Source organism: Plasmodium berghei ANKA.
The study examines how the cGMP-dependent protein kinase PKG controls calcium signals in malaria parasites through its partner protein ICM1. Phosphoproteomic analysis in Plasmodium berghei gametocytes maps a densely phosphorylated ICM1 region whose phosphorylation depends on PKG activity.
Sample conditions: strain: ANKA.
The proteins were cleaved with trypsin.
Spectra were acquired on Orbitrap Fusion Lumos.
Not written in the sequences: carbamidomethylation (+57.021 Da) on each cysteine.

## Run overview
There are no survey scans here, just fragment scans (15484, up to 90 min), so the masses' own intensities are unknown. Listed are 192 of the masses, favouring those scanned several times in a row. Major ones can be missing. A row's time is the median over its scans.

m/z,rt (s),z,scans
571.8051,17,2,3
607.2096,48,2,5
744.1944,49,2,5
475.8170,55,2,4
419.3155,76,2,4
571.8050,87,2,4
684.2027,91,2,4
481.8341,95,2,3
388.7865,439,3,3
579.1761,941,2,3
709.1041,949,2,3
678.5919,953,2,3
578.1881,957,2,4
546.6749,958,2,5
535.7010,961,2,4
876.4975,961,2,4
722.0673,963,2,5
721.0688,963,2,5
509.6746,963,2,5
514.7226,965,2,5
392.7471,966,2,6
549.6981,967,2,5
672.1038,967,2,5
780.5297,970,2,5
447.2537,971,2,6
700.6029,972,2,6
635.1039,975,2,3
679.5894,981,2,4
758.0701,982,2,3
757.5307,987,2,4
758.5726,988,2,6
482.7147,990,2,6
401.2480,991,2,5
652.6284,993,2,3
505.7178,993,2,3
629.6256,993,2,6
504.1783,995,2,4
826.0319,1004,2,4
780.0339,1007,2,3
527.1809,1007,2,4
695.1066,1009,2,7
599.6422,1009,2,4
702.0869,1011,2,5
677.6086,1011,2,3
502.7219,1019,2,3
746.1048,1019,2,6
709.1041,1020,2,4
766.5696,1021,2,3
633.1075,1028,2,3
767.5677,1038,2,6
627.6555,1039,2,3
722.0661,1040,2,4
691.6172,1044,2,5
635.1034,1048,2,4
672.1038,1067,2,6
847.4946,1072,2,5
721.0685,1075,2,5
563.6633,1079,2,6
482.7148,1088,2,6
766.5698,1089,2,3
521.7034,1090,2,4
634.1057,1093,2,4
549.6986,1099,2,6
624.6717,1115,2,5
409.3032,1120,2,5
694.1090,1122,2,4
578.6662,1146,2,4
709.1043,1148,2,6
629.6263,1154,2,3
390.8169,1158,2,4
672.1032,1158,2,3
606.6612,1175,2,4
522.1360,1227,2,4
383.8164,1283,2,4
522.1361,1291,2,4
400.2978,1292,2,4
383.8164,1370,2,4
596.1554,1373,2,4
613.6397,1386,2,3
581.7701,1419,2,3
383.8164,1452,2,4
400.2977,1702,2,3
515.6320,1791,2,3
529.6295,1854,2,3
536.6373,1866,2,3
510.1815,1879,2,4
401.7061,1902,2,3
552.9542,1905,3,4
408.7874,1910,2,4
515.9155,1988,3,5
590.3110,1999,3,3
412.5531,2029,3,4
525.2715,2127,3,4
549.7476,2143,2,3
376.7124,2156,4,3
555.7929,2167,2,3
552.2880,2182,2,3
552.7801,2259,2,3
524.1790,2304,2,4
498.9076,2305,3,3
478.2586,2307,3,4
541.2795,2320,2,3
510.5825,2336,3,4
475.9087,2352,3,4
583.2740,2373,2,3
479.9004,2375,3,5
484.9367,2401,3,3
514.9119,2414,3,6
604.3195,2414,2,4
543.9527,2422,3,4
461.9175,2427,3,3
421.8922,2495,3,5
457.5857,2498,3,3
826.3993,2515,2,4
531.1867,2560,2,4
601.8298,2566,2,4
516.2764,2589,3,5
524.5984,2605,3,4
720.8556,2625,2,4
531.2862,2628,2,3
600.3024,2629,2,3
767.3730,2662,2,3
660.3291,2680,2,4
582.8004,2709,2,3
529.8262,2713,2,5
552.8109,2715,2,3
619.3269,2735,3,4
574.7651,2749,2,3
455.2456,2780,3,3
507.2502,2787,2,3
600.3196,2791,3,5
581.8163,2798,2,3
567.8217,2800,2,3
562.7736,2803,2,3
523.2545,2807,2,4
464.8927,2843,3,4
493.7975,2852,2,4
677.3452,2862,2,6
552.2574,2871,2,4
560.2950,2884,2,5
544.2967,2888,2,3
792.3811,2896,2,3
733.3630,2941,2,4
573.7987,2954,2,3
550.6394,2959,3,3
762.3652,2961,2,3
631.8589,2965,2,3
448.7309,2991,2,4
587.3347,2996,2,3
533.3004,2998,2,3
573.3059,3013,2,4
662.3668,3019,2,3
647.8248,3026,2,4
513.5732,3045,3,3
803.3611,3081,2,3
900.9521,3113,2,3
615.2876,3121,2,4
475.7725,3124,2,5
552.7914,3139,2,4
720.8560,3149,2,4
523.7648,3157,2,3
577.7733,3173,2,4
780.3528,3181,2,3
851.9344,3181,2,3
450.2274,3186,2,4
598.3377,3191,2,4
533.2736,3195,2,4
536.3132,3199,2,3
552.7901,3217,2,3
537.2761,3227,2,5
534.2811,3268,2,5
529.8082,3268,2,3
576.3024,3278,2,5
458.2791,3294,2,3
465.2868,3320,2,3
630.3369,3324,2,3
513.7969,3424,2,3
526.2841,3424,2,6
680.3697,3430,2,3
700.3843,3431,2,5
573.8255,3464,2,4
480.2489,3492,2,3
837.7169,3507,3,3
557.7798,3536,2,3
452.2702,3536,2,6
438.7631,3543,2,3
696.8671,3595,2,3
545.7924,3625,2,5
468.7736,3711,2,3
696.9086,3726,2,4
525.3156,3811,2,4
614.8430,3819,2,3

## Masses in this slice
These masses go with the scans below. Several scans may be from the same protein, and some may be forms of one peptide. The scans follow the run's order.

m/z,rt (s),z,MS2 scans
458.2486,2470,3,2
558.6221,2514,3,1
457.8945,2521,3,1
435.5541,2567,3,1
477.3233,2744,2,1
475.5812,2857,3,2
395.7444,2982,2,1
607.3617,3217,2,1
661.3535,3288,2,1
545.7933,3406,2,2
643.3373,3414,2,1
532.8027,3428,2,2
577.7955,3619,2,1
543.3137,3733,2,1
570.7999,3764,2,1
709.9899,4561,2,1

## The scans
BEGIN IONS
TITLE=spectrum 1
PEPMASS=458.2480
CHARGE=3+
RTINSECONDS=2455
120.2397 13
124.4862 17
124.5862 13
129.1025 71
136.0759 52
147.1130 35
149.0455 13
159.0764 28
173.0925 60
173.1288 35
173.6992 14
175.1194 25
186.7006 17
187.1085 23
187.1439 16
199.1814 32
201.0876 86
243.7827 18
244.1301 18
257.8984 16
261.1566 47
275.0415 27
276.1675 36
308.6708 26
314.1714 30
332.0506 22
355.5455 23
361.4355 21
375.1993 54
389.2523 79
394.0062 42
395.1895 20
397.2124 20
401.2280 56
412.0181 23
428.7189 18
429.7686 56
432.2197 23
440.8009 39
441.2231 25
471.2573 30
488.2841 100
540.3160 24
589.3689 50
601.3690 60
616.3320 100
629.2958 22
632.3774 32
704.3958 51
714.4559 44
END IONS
Peaks accounted for: no assignments
Call: no reliable match

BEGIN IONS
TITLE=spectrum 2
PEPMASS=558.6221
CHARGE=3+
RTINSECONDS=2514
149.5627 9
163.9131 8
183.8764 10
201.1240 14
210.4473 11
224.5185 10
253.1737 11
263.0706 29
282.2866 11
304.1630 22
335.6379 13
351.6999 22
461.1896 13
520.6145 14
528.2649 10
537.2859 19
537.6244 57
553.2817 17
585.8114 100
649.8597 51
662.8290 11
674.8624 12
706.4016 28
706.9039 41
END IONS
Peaks accounted for: y2 +ER = 304.1630; y5 2+ +IRE = 351.6999; y8 2+ +IEE = 537.2859; y9 2+ +P = 585.8114; y10 2+ +K = 649.8597; y11 2+ +I = 706.4016; b2 +DM(ox) = 263.0706; y11 2+ isotope = 706.9039
Call: DM(ox)IKPIEEIREER
Confidence: 99%
Close rivals: none
Protein: DNA helicase (PBANKA_0803100, A0A509AJ17)

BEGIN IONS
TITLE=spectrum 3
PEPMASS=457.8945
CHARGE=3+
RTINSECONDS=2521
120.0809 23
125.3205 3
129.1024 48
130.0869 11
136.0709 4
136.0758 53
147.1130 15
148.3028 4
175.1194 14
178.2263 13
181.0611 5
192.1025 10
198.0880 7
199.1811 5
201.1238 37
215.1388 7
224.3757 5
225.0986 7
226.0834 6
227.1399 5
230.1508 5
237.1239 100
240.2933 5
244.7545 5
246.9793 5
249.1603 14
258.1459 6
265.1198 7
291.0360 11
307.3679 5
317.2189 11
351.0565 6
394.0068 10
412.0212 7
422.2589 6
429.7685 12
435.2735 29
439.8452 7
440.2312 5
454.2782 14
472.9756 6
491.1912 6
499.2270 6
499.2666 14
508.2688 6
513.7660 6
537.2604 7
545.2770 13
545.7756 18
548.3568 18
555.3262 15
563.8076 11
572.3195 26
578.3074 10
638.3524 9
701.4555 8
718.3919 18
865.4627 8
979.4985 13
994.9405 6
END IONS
Peaks accounted for: y1 +K = 147.1130; y3 +GL = 317.2189; y4 +H = 454.2782; y5 +T = 555.3262; y6 +Y = 718.3919; y7 +F = 865.4627; y8 +N = 979.4985; b2 +TY = 265.1198; y1-H2O = 129.1024; y1-NH3 = 130.0869; y9-H2O 2+ = 545.2770; y9-NH3 2+ = 545.7756; a2 = 237.1239; imm. F = 120.0809; imm. Y = 136.0758
Call: TYQNFYTHGLK
Confidence: 99%
Close rivals: none
Protein: Trafficking protein particle complex subunit 8, putative (PBANKA_1104700, A0A509ALM1)

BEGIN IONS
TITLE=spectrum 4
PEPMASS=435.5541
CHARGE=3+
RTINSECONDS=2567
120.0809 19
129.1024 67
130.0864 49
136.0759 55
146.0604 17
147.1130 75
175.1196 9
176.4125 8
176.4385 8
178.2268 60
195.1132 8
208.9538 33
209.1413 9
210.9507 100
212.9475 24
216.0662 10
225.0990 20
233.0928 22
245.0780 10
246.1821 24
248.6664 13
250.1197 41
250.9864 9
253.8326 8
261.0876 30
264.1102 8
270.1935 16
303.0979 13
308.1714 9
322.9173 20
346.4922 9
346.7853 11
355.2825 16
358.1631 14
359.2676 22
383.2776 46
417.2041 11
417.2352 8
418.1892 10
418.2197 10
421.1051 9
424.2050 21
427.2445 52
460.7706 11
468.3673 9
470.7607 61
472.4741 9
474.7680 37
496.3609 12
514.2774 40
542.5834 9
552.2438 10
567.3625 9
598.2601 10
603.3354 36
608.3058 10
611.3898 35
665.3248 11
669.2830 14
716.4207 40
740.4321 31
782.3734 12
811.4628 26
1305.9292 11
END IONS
Peaks accounted for: y1 +K = 147.1130; y2 +V = 246.1821; y3 +L = 359.2676; y5 +DE = 603.3354; y6 +I = 716.4207; y7 2+ +H = 427.2445; y8 2+ +S = 470.7607; y9 2+ +S = 514.2774; y1-H2O = 129.1024; y1-NH3 = 130.0864; b2-NH3 = 261.0876; a2 = 250.1197; int IDE = 358.1631; imm. Y = 136.0759
Call: NYSSHIDELVK
Confidence: 99%
Close rivals: none
Protein: DNA helicase (PBANKA_0803100, A0A509AJ17)
Looks chimeric with: RIIIDEAHVIK (3+, m/z 436.27): b2 = 270.1935; b3 = 383.2776; b4 = 496.3609; y5 = 567.3625; b5 = 611.3898; b6 = 740.4321

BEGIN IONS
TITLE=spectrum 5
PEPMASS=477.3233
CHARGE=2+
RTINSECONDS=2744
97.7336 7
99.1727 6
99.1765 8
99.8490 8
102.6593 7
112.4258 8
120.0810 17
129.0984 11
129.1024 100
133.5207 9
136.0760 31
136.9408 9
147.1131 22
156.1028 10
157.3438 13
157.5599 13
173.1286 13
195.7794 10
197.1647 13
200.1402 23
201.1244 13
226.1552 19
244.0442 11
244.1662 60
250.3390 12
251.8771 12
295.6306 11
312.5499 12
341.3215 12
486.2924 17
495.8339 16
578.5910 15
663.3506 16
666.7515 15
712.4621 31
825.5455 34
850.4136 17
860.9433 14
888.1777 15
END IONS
Peaks accounted for: y1 +K = 147.1131; y2 +P = 244.1662; y4 +LE = 486.2924; y6 +LI = 712.4621; y7 +I = 825.5455; y1-H2O = 129.1024; y2-H2O = 226.1552
Call: KILILEPK
Confidence: 99%
Close rivals: none
Protein: Trafficking protein particle complex subunit 8, putative (PBANKA_1104700, A0A509ALM1)

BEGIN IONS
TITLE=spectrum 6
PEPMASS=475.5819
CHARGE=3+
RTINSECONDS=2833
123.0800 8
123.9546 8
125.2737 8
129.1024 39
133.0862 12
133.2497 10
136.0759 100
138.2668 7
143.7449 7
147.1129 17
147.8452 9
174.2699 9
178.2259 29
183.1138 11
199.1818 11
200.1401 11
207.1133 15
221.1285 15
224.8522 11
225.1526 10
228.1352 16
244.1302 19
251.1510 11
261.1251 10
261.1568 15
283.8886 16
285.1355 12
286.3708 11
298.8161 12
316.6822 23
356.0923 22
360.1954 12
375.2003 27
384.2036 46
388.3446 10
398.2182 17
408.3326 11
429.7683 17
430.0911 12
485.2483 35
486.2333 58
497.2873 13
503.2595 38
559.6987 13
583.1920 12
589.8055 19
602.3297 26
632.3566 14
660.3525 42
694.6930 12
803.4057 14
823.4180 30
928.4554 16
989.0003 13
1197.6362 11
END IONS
Peaks accounted for: y1 +K = 147.1129; y2 +N = 261.1568; y3 +N = 375.2003; y4 +Q = 503.2595; y5 +V = 602.3297; y7 +YY = 928.4554; y9 2+ +HI = 589.8055; b3 +VFH = 384.2036; b4 +I = 497.2873; b5 +Y = 660.3525; b6 +Y = 823.4180; y1-H2O = 129.1024; y2-NH3 = 244.1302; y4-H2O = 485.2483; y4-NH3 = 486.2333; a5 = 632.3566; int VQ-CO = 200.1401; int VQ = 228.1352; int HI = 251.1510; int FH = 285.1355; int FHI = 398.2182; imm. Y = 136.0759
Call: VFHIYYVQNNK
Confidence: 99%
Close rivals: none
Protein: DNA helicase (PBANKA_0803100, A0A509AJ17)

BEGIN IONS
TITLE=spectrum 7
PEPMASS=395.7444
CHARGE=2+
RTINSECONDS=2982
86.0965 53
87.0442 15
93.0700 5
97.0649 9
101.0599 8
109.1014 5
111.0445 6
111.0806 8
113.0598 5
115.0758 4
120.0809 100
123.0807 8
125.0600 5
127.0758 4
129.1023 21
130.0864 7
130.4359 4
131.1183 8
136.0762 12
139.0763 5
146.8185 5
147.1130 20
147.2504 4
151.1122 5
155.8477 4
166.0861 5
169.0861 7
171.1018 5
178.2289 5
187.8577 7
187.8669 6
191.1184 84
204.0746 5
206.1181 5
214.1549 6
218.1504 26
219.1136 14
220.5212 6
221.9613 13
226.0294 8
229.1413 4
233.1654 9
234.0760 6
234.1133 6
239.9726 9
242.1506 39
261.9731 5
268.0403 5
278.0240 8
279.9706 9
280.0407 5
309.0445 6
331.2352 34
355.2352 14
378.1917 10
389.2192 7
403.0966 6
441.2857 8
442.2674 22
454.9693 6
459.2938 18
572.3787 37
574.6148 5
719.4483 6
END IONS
Peaks accounted for: y1 +K = 147.1130; y2 +A = 218.1504; y3 +L = 331.2352; y4 +Q = 459.2938; y5 +I = 572.3787; y6 +F = 719.4483; b2 +AF = 219.1136; y1-H2O = 129.1023; y1-NH3 = 130.0864; y4-H2O = 441.2857; y4-NH3 = 442.2674; a2 = 191.1184; int IQ-CO = 214.1549; int IQ = 242.1506; int IQL = 355.2352; int FIQ = 389.2192; imm. L/I = 86.0965; imm. F = 120.0809
Call: AFIQLAK
Confidence: 99%
Close rivals: none
Protein: DNA helicase (PBANKA_0803100, A0A509AJ17)

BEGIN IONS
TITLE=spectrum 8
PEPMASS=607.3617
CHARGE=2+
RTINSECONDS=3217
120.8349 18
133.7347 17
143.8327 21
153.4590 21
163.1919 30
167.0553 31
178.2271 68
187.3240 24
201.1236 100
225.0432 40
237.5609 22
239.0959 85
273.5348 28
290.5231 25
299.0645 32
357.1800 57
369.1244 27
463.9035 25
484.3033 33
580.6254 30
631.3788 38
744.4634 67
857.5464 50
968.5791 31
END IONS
Peaks accounted for: y5 = 631.3788; y6 +L = 744.4634; y7 +I = 857.5464; b3 +DIQ = 357.1800; y8-NH3 = 968.5791; y8-H2O 2+ = 484.3033; a2 = 201.1236
Call: DIQILENIKK
Confidence: 80%
Close rivals: none of these [20%]
Protein: leucine--tRNA ligase (PBANKA_1121700, A0A509APJ1), if the peptide is right

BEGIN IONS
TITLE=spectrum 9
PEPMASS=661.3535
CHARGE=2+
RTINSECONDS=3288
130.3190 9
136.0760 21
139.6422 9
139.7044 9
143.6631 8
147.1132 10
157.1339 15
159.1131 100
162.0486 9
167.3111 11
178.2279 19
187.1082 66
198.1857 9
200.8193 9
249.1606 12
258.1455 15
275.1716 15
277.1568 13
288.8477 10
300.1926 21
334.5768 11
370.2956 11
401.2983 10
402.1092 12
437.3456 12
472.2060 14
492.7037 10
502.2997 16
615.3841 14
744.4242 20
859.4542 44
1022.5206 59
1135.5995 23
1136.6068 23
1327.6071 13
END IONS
Peaks accounted for: y1 +K = 147.1132; y2 +Q = 275.1716; y4 +NI = 502.2997; y5 +I = 615.3841; y6 +E = 744.4242; y7 +D = 859.4542; y8 +Y = 1022.5206; y9 +L = 1135.5995; b2 +SV = 187.1082; b3 +L = 300.1926; y2-NH3 = 258.1455; a2 = 159.1131; int LY-CO = 249.1606; int LY = 277.1568; int DEIN = 472.2060; imm. Y = 136.0760; y9 isotope = 1136.6068
Call: SVLYDEINIQK
Confidence: 99%
Close rivals: none
Protein: Trafficking protein particle complex subunit 8, putative (PBANKA_1104700, A0A509ALM1)

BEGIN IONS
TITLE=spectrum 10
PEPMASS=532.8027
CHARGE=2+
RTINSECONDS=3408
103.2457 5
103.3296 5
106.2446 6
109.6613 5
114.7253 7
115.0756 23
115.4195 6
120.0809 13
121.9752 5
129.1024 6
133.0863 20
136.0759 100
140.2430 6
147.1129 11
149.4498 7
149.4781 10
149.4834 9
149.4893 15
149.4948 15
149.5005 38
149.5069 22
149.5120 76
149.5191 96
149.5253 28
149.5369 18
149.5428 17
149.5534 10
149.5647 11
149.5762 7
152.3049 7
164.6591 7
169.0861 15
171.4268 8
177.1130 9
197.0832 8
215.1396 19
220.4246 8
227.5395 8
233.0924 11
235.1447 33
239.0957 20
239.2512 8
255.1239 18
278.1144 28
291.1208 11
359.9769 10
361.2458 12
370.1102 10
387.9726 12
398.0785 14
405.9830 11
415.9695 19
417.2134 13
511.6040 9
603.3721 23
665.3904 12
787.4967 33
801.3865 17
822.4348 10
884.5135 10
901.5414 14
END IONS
Peaks accounted for: y1 +K = 147.1129; y3 +TI = 361.2458; y5 +EL = 603.3721; y7 +AL = 787.4967; y8 +N = 901.5414; b2 +YN = 278.1144; y1-H2O = 129.1024; y8-NH3 = 884.5135; imm. Y = 136.0759
Call: YNALELTIK
Confidence: 98%
Close rivals: none
Protein: Vacuolar protein sorting-associated protein 33, putative (PBANKA_0836000, A0A509ALF8)

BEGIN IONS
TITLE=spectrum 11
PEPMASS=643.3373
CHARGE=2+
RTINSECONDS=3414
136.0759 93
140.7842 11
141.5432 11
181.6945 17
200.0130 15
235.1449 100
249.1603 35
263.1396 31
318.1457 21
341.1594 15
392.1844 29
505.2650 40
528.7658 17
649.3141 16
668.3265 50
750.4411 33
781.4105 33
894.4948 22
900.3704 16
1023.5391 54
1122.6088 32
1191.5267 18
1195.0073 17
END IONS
Peaks accounted for: y6 = 668.3265; y8 +LL = 894.4948; y9 +E = 1023.5391; y10 +V = 1122.6088; b2 +YV = 263.1396; b3 +E = 392.1844; b4 +L = 505.2650; b6 +LY = 781.4105; a2 = 235.1449; imm. Y = 136.0759
Call: YVELLYTAADK
Confidence: 99%
Close rivals: none
Protein: DNA helicase (PBANKA_0803100, A0A509AJ17)

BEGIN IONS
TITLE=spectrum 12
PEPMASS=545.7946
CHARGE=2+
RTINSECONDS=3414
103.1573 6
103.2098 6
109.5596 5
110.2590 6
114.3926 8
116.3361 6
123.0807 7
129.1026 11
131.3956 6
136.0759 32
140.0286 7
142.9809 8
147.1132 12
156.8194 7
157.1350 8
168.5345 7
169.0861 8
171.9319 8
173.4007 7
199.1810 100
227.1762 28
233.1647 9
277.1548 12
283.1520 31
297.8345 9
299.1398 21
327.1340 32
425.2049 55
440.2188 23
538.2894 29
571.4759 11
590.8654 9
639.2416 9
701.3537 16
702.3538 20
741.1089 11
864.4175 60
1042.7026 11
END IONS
Peaks accounted for: y1 +K = 147.1132; y3 +YD = 425.2049; y4 +I = 538.2894; y5 +Y = 701.3537; y6 +Y = 864.4175; b2 +LL = 227.1762; y1-H2O = 129.1026; a2 = 199.1810; int LY = 277.1548; int YY-CO = 299.1398; int YY = 327.1340; int LYY = 440.2188; imm. Y = 136.0759
Call: LLYYIYDK
Confidence: 99%
Close rivals: none
Protein: Trafficking protein particle complex subunit 8, putative (PBANKA_1104700, A0A509ALM1)

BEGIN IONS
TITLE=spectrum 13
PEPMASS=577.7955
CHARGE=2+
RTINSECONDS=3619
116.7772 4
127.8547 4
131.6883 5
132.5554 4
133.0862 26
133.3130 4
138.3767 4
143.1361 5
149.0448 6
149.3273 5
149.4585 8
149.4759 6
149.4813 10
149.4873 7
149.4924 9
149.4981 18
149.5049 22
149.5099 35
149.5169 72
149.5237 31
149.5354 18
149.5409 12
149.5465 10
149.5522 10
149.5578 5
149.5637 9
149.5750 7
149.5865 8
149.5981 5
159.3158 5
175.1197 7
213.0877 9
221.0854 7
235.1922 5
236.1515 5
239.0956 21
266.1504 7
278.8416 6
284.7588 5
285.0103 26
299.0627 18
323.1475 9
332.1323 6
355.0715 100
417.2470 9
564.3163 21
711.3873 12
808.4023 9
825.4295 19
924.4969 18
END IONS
Peaks accounted for: y1 +R = 175.1197; y3 +IE = 417.2470; y4 +F = 564.3163; y5 +F = 711.3873; y6 +N = 825.4295; y7 +V = 924.4969; y6-NH3 = 808.4023; b2-H2O = 213.0877
Call: ETVNFFIER
Confidence: 90%
Close rivals: none
Protein: leucine--tRNA ligase (PBANKA_1121700, A0A509APJ1)

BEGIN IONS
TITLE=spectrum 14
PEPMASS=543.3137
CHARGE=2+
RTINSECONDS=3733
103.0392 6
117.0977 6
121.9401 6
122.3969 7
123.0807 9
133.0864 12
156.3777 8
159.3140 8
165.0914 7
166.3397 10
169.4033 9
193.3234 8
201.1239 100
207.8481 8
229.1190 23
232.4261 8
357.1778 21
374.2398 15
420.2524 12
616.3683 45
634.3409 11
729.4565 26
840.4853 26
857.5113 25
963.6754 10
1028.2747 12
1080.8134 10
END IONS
Peaks accounted for: y3 +NIK = 374.2398; y5 +LE = 616.3683; y6 +I = 729.4565; y7 +Q = 857.5113; b2 +DI = 229.1190; b3 +Q = 357.1778; y7-NH3 = 840.4853; y7-H2O 2+ = 420.2524; a2 = 201.1239
Call: DIQILENIK
Confidence: 99%
Close rivals: none
Protein: leucine--tRNA ligase (PBANKA_1121700, A0A509APJ1)

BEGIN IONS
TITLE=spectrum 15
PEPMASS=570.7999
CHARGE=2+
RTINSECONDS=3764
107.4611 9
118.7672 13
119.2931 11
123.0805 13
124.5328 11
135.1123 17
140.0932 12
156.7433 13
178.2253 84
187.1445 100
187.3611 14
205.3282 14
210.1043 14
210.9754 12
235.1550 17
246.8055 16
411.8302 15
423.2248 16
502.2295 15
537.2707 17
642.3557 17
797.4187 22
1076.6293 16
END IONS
Peaks accounted for: y3 +FEK = 423.2248; y4 +N = 537.2707; y6 +FI = 797.4187; a2 = 187.1445
Call: TIEFINFEK
Confidence: 90%
Close rivals: none
Protein: DNA-directed RNA polymerase subunit beta (PBANKA_0605200, A0A509AEV8)

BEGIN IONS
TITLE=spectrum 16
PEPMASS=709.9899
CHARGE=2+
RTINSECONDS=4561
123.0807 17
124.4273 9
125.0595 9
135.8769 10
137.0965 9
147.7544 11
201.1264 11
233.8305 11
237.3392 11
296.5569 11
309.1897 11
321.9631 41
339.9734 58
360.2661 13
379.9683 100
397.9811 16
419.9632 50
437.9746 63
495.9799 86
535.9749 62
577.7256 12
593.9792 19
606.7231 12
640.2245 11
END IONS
Peaks accounted for: no assignments
Call: unknown

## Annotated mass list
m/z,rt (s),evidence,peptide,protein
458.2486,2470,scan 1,unassigned,-
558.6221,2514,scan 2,DM(ox)IKPIEEIREER,DNA helicase (A0A509AJ17)
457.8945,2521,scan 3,TYQNFYTHGLK,"Trafficking protein particle complex subunit 8, putative (A0A509ALM1)"
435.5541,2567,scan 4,NYSSHIDELVK,DNA helicase (A0A509AJ17)
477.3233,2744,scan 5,KILILEPK,"Trafficking protein particle complex subunit 8, putative (A0A509ALM1)"
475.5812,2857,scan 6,VFHIYYVQNNK,DNA helicase (A0A509AJ17)
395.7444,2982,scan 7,AFIQLAK,DNA helicase (A0A509AJ17)
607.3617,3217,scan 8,DIQILENIKK (uncertain),"leucine--tRNA ligase (A0A509APJ1), if the peptide is right"
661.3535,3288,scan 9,SVLYDEINIQK,"Trafficking protein particle complex subunit 8, putative (A0A509ALM1)"
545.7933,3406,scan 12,LLYYIYDK,"Trafficking protein particle complex subunit 8, putative (A0A509ALM1)"
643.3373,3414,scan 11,YVELLYTAADK,DNA helicase (A0A509AJ17)
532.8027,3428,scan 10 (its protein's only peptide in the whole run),YNALELTIK,"Vacuolar protein sorting-associated protein 33, putative (A0A509ALF8) (rests on one peptide)"
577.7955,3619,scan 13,ETVNFFIER,leucine--tRNA ligase (A0A509APJ1)
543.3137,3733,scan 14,DIQILENIK,leucine--tRNA ligase (A0A509APJ1)
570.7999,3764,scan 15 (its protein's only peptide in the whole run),TIEFINFEK,DNA-directed RNA polymerase subunit beta (A0A509AEV8) (rests on one peptide)
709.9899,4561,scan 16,unassigned,-

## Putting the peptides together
- Scans 2, 4, 6, 7 and 11: 5 peptides of DNA helicase (PBANKA_0803100, A0A509AJ17). These scans cover residues 25-35, 103-113, 168-180, 356-366 and 643-649 of its 827 residues.
- Scans 3, 5, 9 and 12: 4 peptides of Trafficking protein particle complex subunit 8, putative (PBANKA_1104700, A0A509ALM1). These scans cover residues 1390-1397, 1429-1439, 1506-1513 and 2024-2034 of its 2225 residues.
- Scans 13 and 14: 2 peptides of leucine--tRNA ligase (PBANKA_1121700, A0A509APJ1). These scans cover residues 1003-1011 and 1214-1222 of its 1249 residues. Scan 8 may belong here too.